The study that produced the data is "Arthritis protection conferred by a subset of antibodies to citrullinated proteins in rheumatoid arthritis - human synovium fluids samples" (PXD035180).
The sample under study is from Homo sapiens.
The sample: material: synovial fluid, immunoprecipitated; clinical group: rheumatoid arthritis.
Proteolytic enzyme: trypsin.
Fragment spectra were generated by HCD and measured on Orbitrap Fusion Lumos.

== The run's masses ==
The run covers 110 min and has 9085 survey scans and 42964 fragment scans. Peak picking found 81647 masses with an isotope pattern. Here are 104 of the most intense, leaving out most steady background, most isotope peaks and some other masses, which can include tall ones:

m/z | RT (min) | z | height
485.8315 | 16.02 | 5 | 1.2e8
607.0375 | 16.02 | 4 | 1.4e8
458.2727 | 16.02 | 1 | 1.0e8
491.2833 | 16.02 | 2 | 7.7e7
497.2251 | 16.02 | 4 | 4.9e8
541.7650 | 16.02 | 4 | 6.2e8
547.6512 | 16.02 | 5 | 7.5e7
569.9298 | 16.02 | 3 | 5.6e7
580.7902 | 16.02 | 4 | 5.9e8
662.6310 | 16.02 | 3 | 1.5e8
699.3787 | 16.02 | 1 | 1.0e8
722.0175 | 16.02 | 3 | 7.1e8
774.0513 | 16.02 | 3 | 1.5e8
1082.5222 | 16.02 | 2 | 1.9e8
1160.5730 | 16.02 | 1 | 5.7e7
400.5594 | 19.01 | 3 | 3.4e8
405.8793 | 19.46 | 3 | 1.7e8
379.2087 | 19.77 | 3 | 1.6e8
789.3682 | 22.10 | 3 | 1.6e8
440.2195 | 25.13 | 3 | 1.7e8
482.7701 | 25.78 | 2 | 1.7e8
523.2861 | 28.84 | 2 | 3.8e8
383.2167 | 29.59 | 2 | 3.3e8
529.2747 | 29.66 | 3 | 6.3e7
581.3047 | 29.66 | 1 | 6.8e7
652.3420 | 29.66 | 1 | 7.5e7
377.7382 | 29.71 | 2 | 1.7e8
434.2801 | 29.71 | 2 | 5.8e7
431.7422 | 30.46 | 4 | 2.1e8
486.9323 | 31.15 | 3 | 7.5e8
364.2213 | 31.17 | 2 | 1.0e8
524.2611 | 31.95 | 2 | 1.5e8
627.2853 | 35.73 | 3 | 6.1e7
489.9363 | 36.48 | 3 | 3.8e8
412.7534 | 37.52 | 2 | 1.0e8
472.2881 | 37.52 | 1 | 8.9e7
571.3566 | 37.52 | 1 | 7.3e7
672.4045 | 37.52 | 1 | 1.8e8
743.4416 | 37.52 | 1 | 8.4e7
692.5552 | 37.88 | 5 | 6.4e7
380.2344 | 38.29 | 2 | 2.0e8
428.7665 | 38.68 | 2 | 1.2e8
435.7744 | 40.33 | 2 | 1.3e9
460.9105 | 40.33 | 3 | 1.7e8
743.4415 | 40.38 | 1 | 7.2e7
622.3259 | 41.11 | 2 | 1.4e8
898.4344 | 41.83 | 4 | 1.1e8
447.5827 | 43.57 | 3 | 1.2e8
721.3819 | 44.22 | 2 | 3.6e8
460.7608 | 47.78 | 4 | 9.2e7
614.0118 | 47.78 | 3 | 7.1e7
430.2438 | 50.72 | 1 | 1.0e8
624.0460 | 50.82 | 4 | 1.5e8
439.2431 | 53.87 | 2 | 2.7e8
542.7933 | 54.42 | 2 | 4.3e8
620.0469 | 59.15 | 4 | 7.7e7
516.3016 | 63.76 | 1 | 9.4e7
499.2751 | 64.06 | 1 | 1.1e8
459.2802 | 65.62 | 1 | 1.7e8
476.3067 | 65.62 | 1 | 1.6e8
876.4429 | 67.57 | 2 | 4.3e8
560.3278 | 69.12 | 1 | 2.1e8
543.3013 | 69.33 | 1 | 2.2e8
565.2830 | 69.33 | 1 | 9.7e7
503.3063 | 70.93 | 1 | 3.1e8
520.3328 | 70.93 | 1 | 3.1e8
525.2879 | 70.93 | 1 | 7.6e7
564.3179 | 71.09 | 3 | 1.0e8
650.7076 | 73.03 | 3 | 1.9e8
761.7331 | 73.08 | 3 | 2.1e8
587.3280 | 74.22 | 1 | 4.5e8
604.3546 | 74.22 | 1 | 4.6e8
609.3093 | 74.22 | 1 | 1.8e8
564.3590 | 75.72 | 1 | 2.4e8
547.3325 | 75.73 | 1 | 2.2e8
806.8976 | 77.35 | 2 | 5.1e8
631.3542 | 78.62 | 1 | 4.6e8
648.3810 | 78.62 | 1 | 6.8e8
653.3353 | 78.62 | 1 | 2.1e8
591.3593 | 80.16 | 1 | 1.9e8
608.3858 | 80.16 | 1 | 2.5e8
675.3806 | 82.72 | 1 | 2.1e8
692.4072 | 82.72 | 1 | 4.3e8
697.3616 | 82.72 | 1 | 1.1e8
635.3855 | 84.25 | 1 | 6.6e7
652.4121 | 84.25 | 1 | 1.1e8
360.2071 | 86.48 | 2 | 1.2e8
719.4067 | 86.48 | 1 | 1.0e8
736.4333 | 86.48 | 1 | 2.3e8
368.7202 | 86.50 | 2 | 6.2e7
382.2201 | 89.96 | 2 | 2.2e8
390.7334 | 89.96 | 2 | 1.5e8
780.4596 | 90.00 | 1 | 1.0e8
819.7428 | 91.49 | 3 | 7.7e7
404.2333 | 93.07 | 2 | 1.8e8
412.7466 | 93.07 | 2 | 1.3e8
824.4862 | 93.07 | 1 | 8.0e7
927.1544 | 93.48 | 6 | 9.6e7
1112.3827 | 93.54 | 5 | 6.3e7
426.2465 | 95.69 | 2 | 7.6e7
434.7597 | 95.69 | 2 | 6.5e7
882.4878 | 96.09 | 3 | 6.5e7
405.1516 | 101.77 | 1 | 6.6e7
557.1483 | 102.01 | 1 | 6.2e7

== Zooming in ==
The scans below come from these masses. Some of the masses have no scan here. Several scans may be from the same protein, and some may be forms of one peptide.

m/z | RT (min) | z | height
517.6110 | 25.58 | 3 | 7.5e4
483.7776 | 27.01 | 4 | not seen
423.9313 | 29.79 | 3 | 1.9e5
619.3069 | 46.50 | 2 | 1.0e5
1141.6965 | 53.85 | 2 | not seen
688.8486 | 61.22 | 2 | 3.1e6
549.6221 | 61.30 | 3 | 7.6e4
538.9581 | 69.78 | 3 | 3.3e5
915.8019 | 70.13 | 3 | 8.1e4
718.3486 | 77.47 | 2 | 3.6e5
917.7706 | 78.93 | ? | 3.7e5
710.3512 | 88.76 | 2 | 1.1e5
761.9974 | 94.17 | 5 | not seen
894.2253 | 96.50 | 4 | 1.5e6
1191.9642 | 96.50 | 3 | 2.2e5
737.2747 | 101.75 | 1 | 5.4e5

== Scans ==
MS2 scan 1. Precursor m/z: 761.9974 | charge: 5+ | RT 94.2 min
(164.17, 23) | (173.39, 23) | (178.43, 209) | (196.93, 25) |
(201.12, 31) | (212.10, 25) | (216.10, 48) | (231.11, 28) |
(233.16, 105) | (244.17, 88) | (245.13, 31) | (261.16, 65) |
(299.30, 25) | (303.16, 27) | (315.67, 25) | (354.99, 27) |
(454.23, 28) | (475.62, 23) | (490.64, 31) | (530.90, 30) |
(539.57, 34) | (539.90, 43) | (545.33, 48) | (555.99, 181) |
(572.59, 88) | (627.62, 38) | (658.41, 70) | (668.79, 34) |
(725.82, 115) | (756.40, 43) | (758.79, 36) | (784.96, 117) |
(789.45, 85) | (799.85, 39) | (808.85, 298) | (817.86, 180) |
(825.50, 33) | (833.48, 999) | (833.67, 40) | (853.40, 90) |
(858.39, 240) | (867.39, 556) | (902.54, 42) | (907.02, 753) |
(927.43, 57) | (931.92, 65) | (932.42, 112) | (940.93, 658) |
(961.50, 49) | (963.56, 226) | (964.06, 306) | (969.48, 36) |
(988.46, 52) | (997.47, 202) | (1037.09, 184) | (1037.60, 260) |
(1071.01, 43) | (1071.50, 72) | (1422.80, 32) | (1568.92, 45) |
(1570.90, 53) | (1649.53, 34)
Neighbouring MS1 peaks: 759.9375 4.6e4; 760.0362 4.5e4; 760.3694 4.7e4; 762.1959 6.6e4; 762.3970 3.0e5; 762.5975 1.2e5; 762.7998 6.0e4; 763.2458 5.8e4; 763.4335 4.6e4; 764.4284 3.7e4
Sequences that fit: {"EC(cam)HKC(cam)PAPNLEGGPSVFIFPPNIKDVLMISLTPK": "high, 90%"}
Interpreted peaks:
(164.17, 23) = ? | (173.39, 23) = ? | (178.43, 209) = ? | (196.93, 25) = ? |
(201.12, 31) = IS internal | (212.10, 25) = PN internal | (216.10, 48) = ? | (231.11, 28) = ? |
(233.16, 105) = FI-CO internal | (244.17, 88) = y2 | (245.13, 31) = FP internal | (261.16, 65) = FI internal |
(299.30, 25) = ? | (303.16, 27) = ? | (315.67, 25) = ? | (354.99, 27) = ? |
(454.23, 28) = PNLE internal | (475.62, 23) = ? | (490.64, 31) = ? | (530.90, 30) = ? |
(539.57, 34) = ? | (539.90, 43) = ? | (545.33, 48) = y5 | (555.99, 181) = y15 3+ |
(572.59, 88) = ? | (627.62, 38) = b17 3+ | (658.41, 70) = y6 | (668.79, 34) = b11 2+ |
(725.82, 115) = b13 2+ | (756.40, 43) = ? | (758.79, 36) = ? | (784.96, 117) = y14 2+ |
(789.45, 85) = y7 | (799.85, 39) = ? | (808.85, 298) = b15-H2O 2+ | (817.86, 180) = b15 2+ |
(825.50, 33) = ? | (833.48, 999) = y15 2+ | (833.67, 40) = ? | (853.40, 90) = ? |
(858.39, 240) = b16-H2O 2+ | (867.39, 556) = b16 2+ | (902.54, 42) = y8 | (907.02, 753) = y16 2+ |
(927.43, 57) = ? | (931.92, 65) = b17-H2O 2+ | (932.42, 112) = b17-H2O 2+ iso1 | (940.93, 658) = b17 2+ |
(961.50, 49) = ? | (963.56, 226) = y17 2+ | (964.06, 306) = y17 2+ iso1 | (969.48, 36) = ? |
(988.46, 52) = b18-H2O 2+ | (997.47, 202) = b18 2+ | (1037.09, 184) = y18 2+ | (1037.60, 260) = y18 2+ iso1 |
(1071.01, 43) = b19 2+ | (1071.50, 72) = b19 2+ iso1 | (1422.80, 32) = ? | (1568.92, 45) = y14 |
(1570.90, 53) = ? | (1649.53, 34) = ?

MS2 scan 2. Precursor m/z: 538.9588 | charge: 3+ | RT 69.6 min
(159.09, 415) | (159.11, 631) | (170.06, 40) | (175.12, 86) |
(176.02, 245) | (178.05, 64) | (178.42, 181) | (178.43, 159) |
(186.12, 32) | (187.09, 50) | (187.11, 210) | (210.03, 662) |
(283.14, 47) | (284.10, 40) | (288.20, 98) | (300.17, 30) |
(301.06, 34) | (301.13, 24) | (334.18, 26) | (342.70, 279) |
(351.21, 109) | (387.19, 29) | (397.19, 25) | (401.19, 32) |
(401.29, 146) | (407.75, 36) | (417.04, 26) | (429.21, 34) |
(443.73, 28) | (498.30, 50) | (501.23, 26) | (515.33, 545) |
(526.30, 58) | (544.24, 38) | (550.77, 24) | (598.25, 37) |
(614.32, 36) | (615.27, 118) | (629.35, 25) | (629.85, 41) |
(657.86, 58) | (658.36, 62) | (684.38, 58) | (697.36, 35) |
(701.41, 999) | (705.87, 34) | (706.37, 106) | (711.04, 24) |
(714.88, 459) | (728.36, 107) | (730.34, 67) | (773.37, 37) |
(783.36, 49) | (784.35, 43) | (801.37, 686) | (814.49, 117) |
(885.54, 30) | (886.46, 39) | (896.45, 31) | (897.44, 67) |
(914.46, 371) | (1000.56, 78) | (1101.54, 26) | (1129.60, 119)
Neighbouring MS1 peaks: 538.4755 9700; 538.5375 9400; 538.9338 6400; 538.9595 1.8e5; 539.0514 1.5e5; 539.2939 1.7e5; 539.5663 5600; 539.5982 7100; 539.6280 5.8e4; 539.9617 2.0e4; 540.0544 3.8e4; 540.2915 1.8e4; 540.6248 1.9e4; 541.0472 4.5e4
Sequences that fit: {"SVNGKEDAIWNLLR": "very high, 99%"}
Interpreted peaks:
(159.09, 415) = imm. W | (159.11, 631) = a2 | (170.06, 40) = ? | (175.12, 86) = y1 |
(176.02, 245) = ? | (178.05, 64) = ? | (178.42, 181) = ? | (178.43, 159) = ? |
(186.12, 32) = GK internal | (187.09, 50) = ? | (187.11, 210) = b2 | (210.03, 662) = ? |
(283.14, 47) = b3-H2O | (284.10, 40) = ? | (288.20, 98) = y2 | (300.17, 30) = IW internal |
(301.06, 34) = ? | (301.13, 24) = WN internal | (334.18, 26) = ? | (342.70, 279) = y5-NH3 2+ |
(351.21, 109) = y5 2+ | (387.19, 29) = ? | (397.19, 25) = ? | (401.19, 32) = b8 2+ |
(401.29, 146) = y3 | (407.75, 36) = y6 2+ | (417.04, 26) = ? | (429.21, 34) = NGKE internal |
(443.73, 28) = ? | (498.30, 50) = y4-NH3 | (501.23, 26) = ? | (515.33, 545) = y4 |
(526.30, 58) = ? | (544.24, 38) = ? | (550.77, 24) = b10 2+ | (598.25, 37) = ? |
(614.32, 36) = ? | (615.27, 118) = ? | (629.35, 25) = y10 2+ | (629.85, 41) = ? |
(657.86, 58) = y11 2+ | (658.36, 62) = y11 2+ iso1 | (684.38, 58) = y5-NH3 | (697.36, 35) = ? |
(701.41, 999) = y5 | (705.87, 34) = y12-H2O 2+ | (706.37, 106) = y12-NH3 2+ | (711.04, 24) = ? |
(714.88, 459) = y12 2+ | (728.36, 107) = ? | (730.34, 67) = b7 | (773.37, 37) = a8 |
(783.36, 49) = b8-H2O | (784.35, 43) = b8-NH3 | (801.37, 686) = b8 | (814.49, 117) = y6 |
(885.54, 30) = y7 | (886.46, 39) = a9 | (896.45, 31) = b9-H2O | (897.44, 67) = ? |
(914.46, 371) = b9 | (1000.56, 78) = y8 | (1101.54, 26) = ? | (1129.60, 119) = y9

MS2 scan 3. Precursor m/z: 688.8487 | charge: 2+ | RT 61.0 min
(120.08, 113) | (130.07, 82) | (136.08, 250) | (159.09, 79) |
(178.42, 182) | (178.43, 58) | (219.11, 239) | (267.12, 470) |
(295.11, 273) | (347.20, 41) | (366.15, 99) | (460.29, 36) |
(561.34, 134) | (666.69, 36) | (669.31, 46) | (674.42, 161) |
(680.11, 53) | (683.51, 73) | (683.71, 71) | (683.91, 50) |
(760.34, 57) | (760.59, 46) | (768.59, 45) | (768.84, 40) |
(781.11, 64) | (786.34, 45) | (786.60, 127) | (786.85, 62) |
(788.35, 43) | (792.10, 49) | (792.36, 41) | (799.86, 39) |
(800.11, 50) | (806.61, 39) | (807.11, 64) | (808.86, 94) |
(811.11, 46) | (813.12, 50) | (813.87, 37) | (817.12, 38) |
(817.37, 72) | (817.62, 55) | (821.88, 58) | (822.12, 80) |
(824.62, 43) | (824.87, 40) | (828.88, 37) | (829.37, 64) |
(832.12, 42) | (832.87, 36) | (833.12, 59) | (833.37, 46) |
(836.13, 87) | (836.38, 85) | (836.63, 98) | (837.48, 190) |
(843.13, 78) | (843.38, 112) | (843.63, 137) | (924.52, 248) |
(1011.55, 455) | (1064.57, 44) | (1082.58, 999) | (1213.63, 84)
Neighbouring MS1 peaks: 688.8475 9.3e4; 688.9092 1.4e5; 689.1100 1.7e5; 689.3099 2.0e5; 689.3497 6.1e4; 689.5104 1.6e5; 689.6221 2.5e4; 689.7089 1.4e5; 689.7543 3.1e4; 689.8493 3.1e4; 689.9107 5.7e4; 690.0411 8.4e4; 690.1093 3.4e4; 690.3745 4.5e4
Sequences that fit: {"YMASSYLTLTAR": "very high, 99%"}
Interpreted peaks:
(120.08, 113) = ? | (130.07, 82) = ? | (136.08, 250) = imm. Y | (159.09, 79) = ? |
(178.42, 182) = ? | (178.43, 58) = ? | (219.11, 239) = ? | (267.12, 470) = a2 |
(295.11, 273) = b2 | (347.20, 41) = y3 | (366.15, 99) = b3 | (460.29, 36) = y4 |
(561.34, 134) = y5 | (666.69, 36) = ? | (669.31, 46) = ? | (674.42, 161) = y6 |
(680.11, 53) = ? | (683.51, 73) = ? | (683.71, 71) = ? | (683.91, 50) = ? |
(760.34, 57) = ? | (760.59, 46) = ? | (768.59, 45) = ? | (768.84, 40) = ? |
(781.11, 64) = ? | (786.34, 45) = ? | (786.60, 127) = ? | (786.85, 62) = ? |
(788.35, 43) = ? | (792.10, 49) = ? | (792.36, 41) = ? | (799.86, 39) = ? |
(800.11, 50) = ? | (806.61, 39) = ? | (807.11, 64) = ? | (808.86, 94) = ? |
(811.11, 46) = ? | (813.12, 50) = ? | (813.87, 37) = ? | (817.12, 38) = ? |
(817.37, 72) = ? | (817.62, 55) = ? | (821.88, 58) = ? | (822.12, 80) = ? |
(824.62, 43) = ? | (824.87, 40) = ? | (828.88, 37) = ? | (829.37, 64) = ? |
(832.12, 42) = ? | (832.87, 36) = ? | (833.12, 59) = ? | (833.37, 46) = ? |
(836.13, 87) = ? | (836.38, 85) = ? | (836.63, 98) = ? | (837.48, 190) = y7 |
(843.13, 78) = ? | (843.38, 112) = ? | (843.63, 137) = ? | (924.52, 248) = y8 |
(1011.55, 455) = y9 | (1064.57, 44) = y10-H2O | (1082.58, 999) = y10 | (1213.63, 84) = y11

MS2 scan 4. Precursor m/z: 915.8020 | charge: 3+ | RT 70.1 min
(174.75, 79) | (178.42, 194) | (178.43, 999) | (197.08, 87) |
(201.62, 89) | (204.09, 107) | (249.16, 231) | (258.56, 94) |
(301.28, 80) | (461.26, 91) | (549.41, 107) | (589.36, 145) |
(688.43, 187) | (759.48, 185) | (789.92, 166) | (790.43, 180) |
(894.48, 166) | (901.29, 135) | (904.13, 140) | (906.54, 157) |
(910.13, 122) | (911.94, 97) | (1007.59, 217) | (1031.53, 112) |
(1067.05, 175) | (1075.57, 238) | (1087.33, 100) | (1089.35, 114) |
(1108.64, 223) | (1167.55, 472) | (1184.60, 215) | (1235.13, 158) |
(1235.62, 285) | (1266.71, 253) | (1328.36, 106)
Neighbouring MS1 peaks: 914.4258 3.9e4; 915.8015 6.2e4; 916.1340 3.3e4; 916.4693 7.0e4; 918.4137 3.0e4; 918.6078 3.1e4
Sequences that fit: {"YLTW(diox)ASRQEPSQGTTTFAVTSILR": "low, 40%"}
Interpreted peaks:
(174.75, 79) = ? | (178.42, 194) = ? | (178.43, 999) = ? | (197.08, 87) = ? |
(201.62, 89) = ? | (204.09, 107) = ? | (249.16, 231) = a2 | (258.56, 94) = ? |
(301.28, 80) = ? | (461.26, 91) = ? | (549.41, 107) = ? | (589.36, 145) = y5 |
(688.43, 187) = y6 | (759.48, 185) = y7 | (789.92, 166) = y15 2+ | (790.43, 180) = ? |
(894.48, 166) = ? | (901.29, 135) = ? | (904.13, 140) = ? | (906.54, 157) = y8 |
(910.13, 122) = parent-NH3 3+ | (911.94, 97) = ? | (1007.59, 217) = y9 | (1031.53, 112) = y19-NH3 2+ |
(1067.05, 175) = y20-NH3 2+ | (1075.57, 238) = y20 2+ | (1087.33, 100) = ? | (1089.35, 114) = ? |
(1108.64, 223) = y10 | (1167.55, 472) = b9 | (1184.60, 215) = y21 2+ | (1235.13, 158) = y22 2+ |
(1235.62, 285) = y22 2+ iso1 | (1266.71, 253) = y12 | (1328.36, 106) = ?

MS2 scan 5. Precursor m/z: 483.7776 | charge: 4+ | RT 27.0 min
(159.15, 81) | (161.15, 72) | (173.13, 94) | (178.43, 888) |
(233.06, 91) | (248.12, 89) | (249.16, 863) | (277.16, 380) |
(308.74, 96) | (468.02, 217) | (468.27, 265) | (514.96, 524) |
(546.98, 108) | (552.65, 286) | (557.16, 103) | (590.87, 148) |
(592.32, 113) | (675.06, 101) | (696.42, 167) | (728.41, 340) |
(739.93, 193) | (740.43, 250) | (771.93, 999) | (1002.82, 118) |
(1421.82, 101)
Sequences that fit: {"IYISGM(ox)APRPSLAKKQR": "high, 90%"}
Interpreted peaks:
(159.15, 81) = ? | (161.15, 72) = ? | (173.13, 94) = ? | (178.43, 888) = ? |
(233.06, 91) = ? | (248.12, 89) = ? | (249.16, 863) = a2 | (277.16, 380) = b2 |
(308.74, 96) = ? | (468.02, 217) = ? | (468.27, 265) = ? | (514.96, 524) = y14 3+ |
(546.98, 108) = ? | (552.65, 286) = y15 3+ | (557.16, 103) = ? | (590.87, 148) = y10 2+ |
(592.32, 113) = ? | (675.06, 101) = ? | (696.42, 167) = y13-CH4SO 2+ | (728.41, 340) = y13 2+ |
(739.93, 193) = y14-CH4SO 2+ | (740.43, 250) = y14-CH4SO 2+ iso1 | (771.93, 999) = y14 2+ | (1002.82, 118) = ? |
(1421.82, 101) = ?

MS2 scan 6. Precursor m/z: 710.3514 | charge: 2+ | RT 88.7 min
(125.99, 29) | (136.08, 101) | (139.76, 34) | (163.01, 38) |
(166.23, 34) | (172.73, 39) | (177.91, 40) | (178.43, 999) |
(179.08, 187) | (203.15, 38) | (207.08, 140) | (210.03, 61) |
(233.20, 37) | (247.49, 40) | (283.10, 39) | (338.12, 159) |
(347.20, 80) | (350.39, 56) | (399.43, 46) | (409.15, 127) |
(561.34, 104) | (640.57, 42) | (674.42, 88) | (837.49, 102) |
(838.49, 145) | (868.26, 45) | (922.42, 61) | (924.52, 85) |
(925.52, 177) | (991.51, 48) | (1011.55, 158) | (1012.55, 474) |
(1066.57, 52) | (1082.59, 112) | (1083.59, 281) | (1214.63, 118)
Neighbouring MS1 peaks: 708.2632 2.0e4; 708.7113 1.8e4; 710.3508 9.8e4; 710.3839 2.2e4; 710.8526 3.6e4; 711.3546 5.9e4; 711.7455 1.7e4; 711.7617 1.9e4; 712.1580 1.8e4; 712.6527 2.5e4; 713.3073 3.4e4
Against scan 3, this peptide measures about 43.01 Da heavier. The peaks in common include scan 3's y3, y5, y6, y7, y8, y9 and y10. Shifted by that mass: scan 3's b2 to 338.12, b3 to 409.15.
Sequences that fit: {"(carb)-YMASSYLTLTAR": "high, 90%"}
Interpreted peaks:
(125.99, 29) = ? | (136.08, 101) = imm. Y | (139.76, 34) = ? | (163.01, 38) = ? |
(166.23, 34) = ? | (172.73, 39) = ? | (177.91, 40) = ? | (178.43, 999) = ? |
(179.08, 187) = a1 | (203.15, 38) = ? | (207.08, 140) = b1 | (210.03, 61) = ? |
(233.20, 37) = ? | (247.49, 40) = ? | (283.10, 39) = ? | (338.12, 159) = b2 |
(347.20, 80) = y3 | (350.39, 56) = ? | (399.43, 46) = ? | (409.15, 127) = b3 |
(561.34, 104) = y5 | (640.57, 42) = ? | (674.42, 88) = y6 | (837.49, 102) = y7 |
(838.49, 145) = ? | (868.26, 45) = ? | (922.42, 61) = ? | (924.52, 85) = y8 |
(925.52, 177) = ? | (991.51, 48) = ? | (1011.55, 158) = y9 | (1012.55, 474) = ? |
(1066.57, 52) = ? | (1082.59, 112) = y10 | (1083.59, 281) = ? | (1214.63, 118) = ?

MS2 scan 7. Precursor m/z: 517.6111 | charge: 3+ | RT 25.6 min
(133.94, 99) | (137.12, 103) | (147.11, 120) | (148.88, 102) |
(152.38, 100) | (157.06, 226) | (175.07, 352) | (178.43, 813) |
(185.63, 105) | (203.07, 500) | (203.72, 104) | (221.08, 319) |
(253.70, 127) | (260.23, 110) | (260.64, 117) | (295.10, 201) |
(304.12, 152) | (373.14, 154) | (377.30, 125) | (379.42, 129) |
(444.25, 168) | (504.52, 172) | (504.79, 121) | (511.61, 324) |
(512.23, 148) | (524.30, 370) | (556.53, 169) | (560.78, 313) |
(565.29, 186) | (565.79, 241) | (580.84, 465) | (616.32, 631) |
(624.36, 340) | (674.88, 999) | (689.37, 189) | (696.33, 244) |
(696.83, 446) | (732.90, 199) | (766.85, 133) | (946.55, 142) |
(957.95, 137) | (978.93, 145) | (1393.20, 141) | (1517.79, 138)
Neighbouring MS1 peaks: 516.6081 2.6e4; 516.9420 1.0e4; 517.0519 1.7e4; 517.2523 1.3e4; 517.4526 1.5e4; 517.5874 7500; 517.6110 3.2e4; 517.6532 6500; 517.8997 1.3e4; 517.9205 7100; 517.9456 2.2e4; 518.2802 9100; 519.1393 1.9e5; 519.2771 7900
Sequences that fit: {"SDTSLTWNSVKGKK": "high, 90%"}
Interpreted peaks:
(133.94, 99) = ? | (137.12, 103) = ? | (147.11, 120) = y1 | (148.88, 102) = ? |
(152.38, 100) = ? | (157.06, 226) = ? | (175.07, 352) = a2 | (178.43, 813) = ? |
(185.63, 105) = ? | (203.07, 500) = b2 | (203.72, 104) = ? | (221.08, 319) = ? |
(253.70, 127) = ? | (260.23, 110) = ? | (260.64, 117) = ? | (295.10, 201) = ? |
(304.12, 152) = b3 | (373.14, 154) = b4-H2O | (377.30, 125) = ? | (379.42, 129) = ? |
(444.25, 168) = ? | (504.52, 172) = ? | (504.79, 121) = ? | (511.61, 324) = parent-H2O 3+ |
(512.23, 148) = ? | (524.30, 370) = y9 2+ | (556.53, 169) = ? | (560.78, 313) = ? |
(565.29, 186) = ? | (565.79, 241) = ? | (580.84, 465) = y10 2+ | (616.32, 631) = ? |
(624.36, 340) = y11 2+ | (674.88, 999) = y12 2+ | (689.37, 189) = ? | (696.33, 244) = ? |
(696.83, 446) = ? | (732.90, 199) = ? | (766.85, 133) = ? | (946.55, 142) = y8 |
(957.95, 137) = ? | (978.93, 145) = ? | (1393.20, 141) = ? | (1517.79, 138) = ?

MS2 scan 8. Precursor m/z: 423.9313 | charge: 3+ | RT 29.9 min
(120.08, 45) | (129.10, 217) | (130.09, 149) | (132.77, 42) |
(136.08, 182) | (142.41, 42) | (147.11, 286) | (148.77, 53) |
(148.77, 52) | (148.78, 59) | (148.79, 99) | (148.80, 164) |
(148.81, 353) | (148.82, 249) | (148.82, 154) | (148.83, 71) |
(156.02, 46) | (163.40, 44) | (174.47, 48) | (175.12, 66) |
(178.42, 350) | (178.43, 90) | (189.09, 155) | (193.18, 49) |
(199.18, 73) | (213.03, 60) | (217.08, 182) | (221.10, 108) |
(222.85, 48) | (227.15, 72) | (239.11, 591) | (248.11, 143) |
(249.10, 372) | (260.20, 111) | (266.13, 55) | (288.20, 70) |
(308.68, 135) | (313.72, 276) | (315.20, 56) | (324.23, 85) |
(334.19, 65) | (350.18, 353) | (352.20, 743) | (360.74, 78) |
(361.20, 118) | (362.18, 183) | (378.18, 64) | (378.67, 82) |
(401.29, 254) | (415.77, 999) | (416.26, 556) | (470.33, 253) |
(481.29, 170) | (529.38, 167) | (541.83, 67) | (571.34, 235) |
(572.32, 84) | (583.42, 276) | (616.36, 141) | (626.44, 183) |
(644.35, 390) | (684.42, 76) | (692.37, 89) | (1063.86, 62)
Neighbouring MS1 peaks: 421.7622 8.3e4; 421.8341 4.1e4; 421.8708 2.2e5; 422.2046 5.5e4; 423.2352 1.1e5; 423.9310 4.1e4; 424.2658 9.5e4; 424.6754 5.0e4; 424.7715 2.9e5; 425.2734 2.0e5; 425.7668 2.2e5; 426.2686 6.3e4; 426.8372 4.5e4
Sequences that fit: {"AVRPGYPKLIR": "very high, 99%"}
Interpreted peaks:
(120.08, 45) = ? | (129.10, 217) = ? | (130.09, 149) = ? | (132.77, 42) = ? |
(136.08, 182) = imm. Y | (142.41, 42) = ? | (147.11, 286) = ? | (148.77, 53) = ? |
(148.77, 52) = ? | (148.78, 59) = ? | (148.79, 99) = ? | (148.80, 164) = ? |
(148.81, 353) = ? | (148.82, 249) = ? | (148.82, 154) = ? | (148.83, 71) = ? |
(156.02, 46) = ? | (163.40, 44) = ? | (174.47, 48) = ? | (175.12, 66) = y1 |
(178.42, 350) = ? | (178.43, 90) = ? | (189.09, 155) = ? | (193.18, 49) = ? |
(199.18, 73) = ? | (213.03, 60) = ? | (217.08, 182) = ? | (221.10, 108) = ? |
(222.85, 48) = ? | (227.15, 72) = ? | (239.11, 591) = ? | (248.11, 143) = ? |
(249.10, 372) = ? | (260.20, 111) = ? | (266.13, 55) = ? | (288.20, 70) = y2 |
(308.68, 135) = ? | (313.72, 276) = y5 2+ | (315.20, 56) = ? | (324.23, 85) = ? |
(334.19, 65) = ? | (350.18, 353) = ? | (352.20, 743) = ? | (360.74, 78) = ? |
(361.20, 118) = ? | (362.18, 183) = ? | (378.18, 64) = ? | (378.67, 82) = ? |
(401.29, 254) = y3 | (415.77, 999) = ? | (416.26, 556) = ? | (470.33, 253) = ? |
(481.29, 170) = b5 | (529.38, 167) = y4 | (541.83, 67) = y9-NH3 2+ | (571.34, 235) = ? |
(572.32, 84) = ? | (583.42, 276) = ? | (616.36, 141) = a6 | (626.44, 183) = y5 |
(644.35, 390) = b6 | (684.42, 76) = ? | (692.37, 89) = ? | (1063.86, 62) = ?

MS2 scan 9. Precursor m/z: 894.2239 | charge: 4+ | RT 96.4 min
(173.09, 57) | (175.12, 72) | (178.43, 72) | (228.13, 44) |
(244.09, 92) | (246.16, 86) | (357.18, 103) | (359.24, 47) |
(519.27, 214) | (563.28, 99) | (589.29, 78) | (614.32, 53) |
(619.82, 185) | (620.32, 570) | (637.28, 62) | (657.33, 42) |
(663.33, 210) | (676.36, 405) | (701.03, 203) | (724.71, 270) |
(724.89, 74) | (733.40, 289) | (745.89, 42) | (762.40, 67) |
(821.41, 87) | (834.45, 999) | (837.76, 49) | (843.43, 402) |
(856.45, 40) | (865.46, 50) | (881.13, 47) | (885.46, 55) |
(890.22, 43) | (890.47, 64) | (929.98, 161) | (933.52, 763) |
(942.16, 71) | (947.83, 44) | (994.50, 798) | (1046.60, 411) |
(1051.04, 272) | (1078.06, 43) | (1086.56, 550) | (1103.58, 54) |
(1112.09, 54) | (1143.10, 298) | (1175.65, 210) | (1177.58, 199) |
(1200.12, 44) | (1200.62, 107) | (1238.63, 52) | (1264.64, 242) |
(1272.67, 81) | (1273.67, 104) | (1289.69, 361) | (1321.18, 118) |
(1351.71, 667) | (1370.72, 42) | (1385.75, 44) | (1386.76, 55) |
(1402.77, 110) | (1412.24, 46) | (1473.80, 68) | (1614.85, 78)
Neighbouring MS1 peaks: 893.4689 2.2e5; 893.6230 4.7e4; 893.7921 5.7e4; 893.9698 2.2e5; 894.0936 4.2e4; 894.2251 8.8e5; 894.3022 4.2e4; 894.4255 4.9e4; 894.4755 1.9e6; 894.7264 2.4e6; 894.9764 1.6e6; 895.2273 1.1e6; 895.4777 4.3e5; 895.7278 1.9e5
Sequences that fit: {"SGNTFRPEVHLLPPPSEELALNELVTLTC(cam)LAR": "very high, 99%"}
Interpreted peaks:
(173.09, 57) = ? | (175.12, 72) = y1 | (178.43, 72) = ? | (228.13, 44) = LN internal |
(244.09, 92) = NE internal | (246.16, 86) = y2 | (357.18, 103) = LNE internal | (359.24, 47) = y3 |
(519.27, 214) = y4 | (563.28, 99) = b10 2+ | (589.29, 78) = ? | (614.32, 53) = ? |
(619.82, 185) = b11 2+ | (620.32, 570) = y5 | (637.28, 62) = PPPSEE internal | (657.33, 42) = ? |
(663.33, 210) = b18 3+ | (676.36, 405) = b12 2+ | (701.03, 203) = b19 3+ | (724.71, 270) = b20 3+ |
(724.89, 74) = b13 2+ | (733.40, 289) = y6 | (745.89, 42) = ? | (762.40, 67) = b21 3+ |
(821.41, 87) = ? | (834.45, 999) = y7 | (837.76, 49) = ? | (843.43, 402) = b23 3+ |
(856.45, 40) = b16-H2O 2+ | (865.46, 50) = b16 2+ | (881.13, 47) = b24 3+ | (885.46, 55) = ? |
(890.22, 43) = ? | (890.47, 64) = ? | (929.98, 161) = b17 2+ | (933.52, 763) = y8 |
(942.16, 71) = ? | (947.83, 44) = b26 3+ | (994.50, 798) = b18 2+ | (1046.60, 411) = y9 |
(1051.04, 272) = b19 2+ | (1078.06, 43) = ? | (1086.56, 550) = b20 2+ | (1103.58, 54) = y20-NH3 2+ |
(1112.09, 54) = y20 2+ | (1143.10, 298) = b21 2+ | (1175.65, 210) = y10 | (1177.58, 199) = ? |
(1200.12, 44) = b22 2+ | (1200.62, 107) = b22 2+ iso1 | (1238.63, 52) = b11 | (1264.64, 242) = b23 2+ |
(1272.67, 81) = y11-NH3 | (1273.67, 104) = y11-NH3 iso1 | (1289.69, 361) = y11 | (1321.18, 118) = b24 2+ |
(1351.71, 667) = b12 | (1370.72, 42) = b25 2+ | (1385.75, 44) = y12-NH3 | (1386.76, 55) = y12-NH3 iso1 |
(1402.77, 110) = y12 | (1412.24, 46) = b26-H2O 2+ | (1473.80, 68) = y13 | (1614.85, 78) = ?

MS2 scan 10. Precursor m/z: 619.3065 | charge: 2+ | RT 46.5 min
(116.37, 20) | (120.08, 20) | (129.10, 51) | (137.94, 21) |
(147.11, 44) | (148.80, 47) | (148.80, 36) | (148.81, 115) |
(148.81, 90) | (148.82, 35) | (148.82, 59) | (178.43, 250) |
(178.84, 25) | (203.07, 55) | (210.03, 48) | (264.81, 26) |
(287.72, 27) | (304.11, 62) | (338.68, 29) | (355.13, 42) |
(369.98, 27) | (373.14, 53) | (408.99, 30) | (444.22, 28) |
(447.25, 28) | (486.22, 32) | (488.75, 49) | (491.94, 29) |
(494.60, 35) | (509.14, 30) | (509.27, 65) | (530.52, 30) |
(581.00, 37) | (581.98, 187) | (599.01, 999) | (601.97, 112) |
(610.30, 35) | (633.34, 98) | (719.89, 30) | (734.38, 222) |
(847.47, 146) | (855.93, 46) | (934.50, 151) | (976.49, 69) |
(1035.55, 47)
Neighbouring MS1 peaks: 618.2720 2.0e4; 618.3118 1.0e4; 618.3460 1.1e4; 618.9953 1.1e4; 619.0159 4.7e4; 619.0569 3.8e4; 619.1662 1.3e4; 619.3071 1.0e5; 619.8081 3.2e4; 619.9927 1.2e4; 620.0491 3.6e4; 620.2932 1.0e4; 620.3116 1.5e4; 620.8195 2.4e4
Compared with scan 7, the neutral mass is about 313.21 Da lighter. Shared peaks include scan 7's b2, b3 and y1. Shifted by that mass: that scan's y8 to 633.34 (y5 here).
Sequences that fit: {"SDTSLTWNSVK": "very high, 99%"}
Interpreted peaks:
(116.37, 20) = ? | (120.08, 20) = ? | (129.10, 51) = y1-H2O | (137.94, 21) = ? |
(147.11, 44) = y1 | (148.80, 47) = ? | (148.80, 36) = ? | (148.81, 115) = ? |
(148.81, 90) = ? | (148.82, 35) = ? | (148.82, 59) = ? | (178.43, 250) = ? |
(178.84, 25) = ? | (203.07, 55) = b2 | (210.03, 48) = ? | (264.81, 26) = ? |
(287.72, 27) = ? | (304.11, 62) = b3 | (338.68, 29) = ? | (355.13, 42) = ? |
(369.98, 27) = ? | (373.14, 53) = b4-H2O | (408.99, 30) = ? | (444.22, 28) = ? |
(447.25, 28) = y4 | (486.22, 32) = b5-H2O | (488.75, 49) = ? | (491.94, 29) = ? |
(494.60, 35) = ? | (509.14, 30) = ? | (509.27, 65) = y9-H2O 2+ | (530.52, 30) = ? |
(581.00, 37) = ? | (581.98, 187) = ? | (599.01, 999) = ? | (601.97, 112) = ? |
(610.30, 35) = parent-H2O 2+ | (633.34, 98) = y5 | (719.89, 30) = ? | (734.38, 222) = y6 |
(847.47, 146) = y7 | (855.93, 46) = ? | (934.50, 151) = y8 | (976.49, 69) = ? |
(1035.55, 47) = y9

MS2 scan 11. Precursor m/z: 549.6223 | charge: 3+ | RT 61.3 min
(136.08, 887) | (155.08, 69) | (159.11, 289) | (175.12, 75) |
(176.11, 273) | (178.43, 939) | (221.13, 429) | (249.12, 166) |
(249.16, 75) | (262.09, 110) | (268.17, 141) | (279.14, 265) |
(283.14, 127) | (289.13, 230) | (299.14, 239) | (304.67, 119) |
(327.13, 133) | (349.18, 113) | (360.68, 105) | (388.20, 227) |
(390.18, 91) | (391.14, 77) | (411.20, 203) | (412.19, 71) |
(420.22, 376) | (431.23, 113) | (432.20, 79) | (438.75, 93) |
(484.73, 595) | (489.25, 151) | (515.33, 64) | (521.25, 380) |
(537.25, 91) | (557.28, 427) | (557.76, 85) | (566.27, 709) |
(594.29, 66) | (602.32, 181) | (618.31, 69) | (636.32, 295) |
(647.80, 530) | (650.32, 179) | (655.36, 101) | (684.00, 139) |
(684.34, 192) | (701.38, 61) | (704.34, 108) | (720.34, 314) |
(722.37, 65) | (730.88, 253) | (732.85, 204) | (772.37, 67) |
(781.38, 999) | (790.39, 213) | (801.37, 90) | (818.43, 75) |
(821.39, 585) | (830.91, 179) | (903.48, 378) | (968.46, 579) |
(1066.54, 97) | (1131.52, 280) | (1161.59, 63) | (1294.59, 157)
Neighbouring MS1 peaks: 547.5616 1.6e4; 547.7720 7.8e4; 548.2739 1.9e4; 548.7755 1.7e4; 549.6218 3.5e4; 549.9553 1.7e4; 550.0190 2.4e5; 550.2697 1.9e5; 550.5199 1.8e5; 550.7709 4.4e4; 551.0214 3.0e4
Sequences that fit: {"SVNGKEDAIW(diox)NLLR": "low, 40%"}
Interpreted peaks:
(136.08, 887) = ? | (155.08, 69) = ? | (159.11, 289) = a2 | (175.12, 75) = y1 |
(176.11, 273) = ? | (178.43, 939) = ? | (221.13, 429) = ? | (249.12, 166) = ? |
(249.16, 75) = ? | (262.09, 110) = ? | (268.17, 141) = ? | (279.14, 265) = ? |
(283.14, 127) = b3-H2O | (289.13, 230) = ? | (299.14, 239) = ? | (304.67, 119) = ? |
(327.13, 133) = ? | (349.18, 113) = ? | (360.68, 105) = ? | (388.20, 227) = ? |
(390.18, 91) = ? | (391.14, 77) = ? | (411.20, 203) = ? | (412.19, 71) = ? |
(420.22, 376) = ? | (431.23, 113) = ? | (432.20, 79) = ? | (438.75, 93) = ? |
(484.73, 595) = ? | (489.25, 151) = ? | (515.33, 64) = y4 | (521.25, 380) = ? |
(537.25, 91) = ? | (557.28, 427) = ? | (557.76, 85) = b10-H2O 2+ | (566.27, 709) = ? |
(594.29, 66) = ? | (602.32, 181) = ? | (618.31, 69) = ? | (636.32, 295) = ? |
(647.80, 530) = ? | (650.32, 179) = ? | (655.36, 101) = ? | (684.00, 139) = ? |
(684.34, 192) = ? | (701.38, 61) = ? | (704.34, 108) = ? | (720.34, 314) = ? |
(722.37, 65) = y12-NH3 2+ | (730.88, 253) = y12 2+ | (732.85, 204) = ? | (772.37, 67) = ? |
(781.38, 999) = ? | (790.39, 213) = ? | (801.37, 90) = b8 | (818.43, 75) = ? |
(821.39, 585) = ? | (830.91, 179) = ? | (903.48, 378) = ? | (968.46, 579) = ? |
(1066.54, 97) = ? | (1131.52, 280) = ? | (1161.59, 63) = y9 | (1294.59, 157) = ?

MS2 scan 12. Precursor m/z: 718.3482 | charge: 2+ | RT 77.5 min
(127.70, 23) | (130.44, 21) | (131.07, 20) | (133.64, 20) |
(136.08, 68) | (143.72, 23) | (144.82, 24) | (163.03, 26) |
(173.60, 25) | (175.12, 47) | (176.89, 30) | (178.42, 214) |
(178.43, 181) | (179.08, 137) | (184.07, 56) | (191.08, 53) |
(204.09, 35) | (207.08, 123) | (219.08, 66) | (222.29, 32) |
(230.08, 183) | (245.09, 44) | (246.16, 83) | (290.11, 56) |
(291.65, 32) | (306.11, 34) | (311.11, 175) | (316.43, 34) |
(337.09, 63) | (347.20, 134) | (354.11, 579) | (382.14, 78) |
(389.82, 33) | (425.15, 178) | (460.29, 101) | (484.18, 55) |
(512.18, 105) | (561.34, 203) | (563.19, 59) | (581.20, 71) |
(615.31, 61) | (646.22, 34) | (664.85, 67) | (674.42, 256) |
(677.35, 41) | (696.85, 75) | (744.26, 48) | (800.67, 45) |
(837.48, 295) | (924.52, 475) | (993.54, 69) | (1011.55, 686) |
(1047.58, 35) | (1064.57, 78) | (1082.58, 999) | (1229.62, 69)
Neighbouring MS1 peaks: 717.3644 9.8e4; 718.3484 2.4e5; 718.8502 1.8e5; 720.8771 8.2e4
Relative to scan 6, this peptide measures about 15.99 Da heavier. Shared peaks include scan 6's b1, y3, y5, y6, y7, y8, y9 and y10. Shifted by that mass: scan 6's b2 to 354.11, b3 to 425.15.
Sequences that fit: {"(carb)-YM(ox)ASSYLTLTAR": "high, 85%"}
Interpreted peaks:
(127.70, 23) = ? | (130.44, 21) = ? | (131.07, 20) = ? | (133.64, 20) = ? |
(136.08, 68) = imm. Y | (143.72, 23) = ? | (144.82, 24) = ? | (163.03, 26) = ? |
(173.60, 25) = ? | (175.12, 47) = y1 | (176.89, 30) = ? | (178.42, 214) = ? |
(178.43, 181) = ? | (179.08, 137) = a1 | (184.07, 56) = ? | (191.08, 53) = M(ox)A-CO internal |
(204.09, 35) = ? | (207.08, 123) = b1 | (219.08, 66) = M(ox)A internal | (222.29, 32) = ? |
(230.08, 183) = ? | (245.09, 44) = ? | (246.16, 83) = y2 | (290.11, 56) = b2-CH4SO |
(291.65, 32) = ? | (306.11, 34) = M(ox)AS internal | (311.11, 175) = ? | (316.43, 34) = ? |
(337.09, 63) = ? | (347.20, 134) = y3 | (354.11, 579) = b2 | (382.14, 78) = ? |
(389.82, 33) = ? | (425.15, 178) = b3 | (460.29, 101) = y4 | (484.18, 55) = a4 |
(512.18, 105) = b4 | (561.34, 203) = y5 | (563.19, 59) = ? | (581.20, 71) = b5-H2O |
(615.31, 61) = y11 2+ | (646.22, 34) = ? | (664.85, 67) = ? | (674.42, 256) = y6 |
(677.35, 41) = ? | (696.85, 75) = ? | (744.26, 48) = b6-H2O | (800.67, 45) = ? |
(837.48, 295) = y7 | (924.52, 475) = y8 | (993.54, 69) = y9-H2O | (1011.55, 686) = y9 |
(1047.58, 35) = ? | (1064.57, 78) = y10-H2O | (1082.58, 999) = y10 | (1229.62, 69) = y11

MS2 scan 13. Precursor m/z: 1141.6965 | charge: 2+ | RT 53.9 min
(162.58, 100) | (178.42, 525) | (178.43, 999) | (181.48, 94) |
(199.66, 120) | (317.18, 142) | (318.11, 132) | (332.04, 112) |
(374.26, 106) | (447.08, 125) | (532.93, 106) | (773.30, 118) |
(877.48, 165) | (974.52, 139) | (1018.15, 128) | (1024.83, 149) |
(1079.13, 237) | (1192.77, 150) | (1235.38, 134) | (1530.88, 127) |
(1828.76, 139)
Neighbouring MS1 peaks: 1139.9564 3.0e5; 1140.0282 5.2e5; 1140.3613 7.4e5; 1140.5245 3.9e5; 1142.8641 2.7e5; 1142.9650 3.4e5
Sequences that fit: no reliable match

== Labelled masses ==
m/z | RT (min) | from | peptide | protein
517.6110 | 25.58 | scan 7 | SDTSLTWNSVKGKK | LTF
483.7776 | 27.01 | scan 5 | IYISGM(ox)APRPSLAKKQR | VTN
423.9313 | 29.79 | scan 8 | AVRPGYPKLIR | VTN
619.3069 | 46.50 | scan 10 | SDTSLTWNSVK | LTF
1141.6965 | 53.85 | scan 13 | unassigned | -
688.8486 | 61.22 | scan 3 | YMASSYLTLTAR | -
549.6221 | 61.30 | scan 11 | SVNGKEDAIW(diox)NLLR (only a guess) | LTF, if the peptide is right
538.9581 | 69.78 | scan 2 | SVNGKEDAIWNLLR | LTF
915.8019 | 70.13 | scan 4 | YLTW(diox)ASRQEPSQGTTTFAVTSILR (only a guess) | IGHA1, if the peptide is right
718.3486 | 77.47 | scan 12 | (carb)-YM(ox)ASSYLTLTAR | -
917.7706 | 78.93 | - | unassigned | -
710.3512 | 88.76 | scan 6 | (carb)-YMASSYLTLTAR | -
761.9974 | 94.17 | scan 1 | EC(cam)HKC(cam)PAPNLEGGPSVFIFPPNIKDVLMISLTPK | -
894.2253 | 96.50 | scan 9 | SGNTFRPEVHLLPPPSEELALNELVTLTC(cam)LAR | IGHA1 (or a close relative)
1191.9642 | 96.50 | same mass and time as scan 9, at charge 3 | SGNTFRPEVHLLPPPSEELALNELVTLTC(cam)LAR | IGHA1 (or a close relative)
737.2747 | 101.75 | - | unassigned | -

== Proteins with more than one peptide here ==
- Scans 2, 7 and 10: 3 peptides of Lactotransferrin (LTF, P02788). These scans cover residues 278-291 and 463-476 of its 710 residues. Scan 11 may belong here too.
- Scans 5 and 8: 2 peptides of Vitronectin (VTN, P04004). These scans cover residues 187-197 and 354-370 of its 478 residues.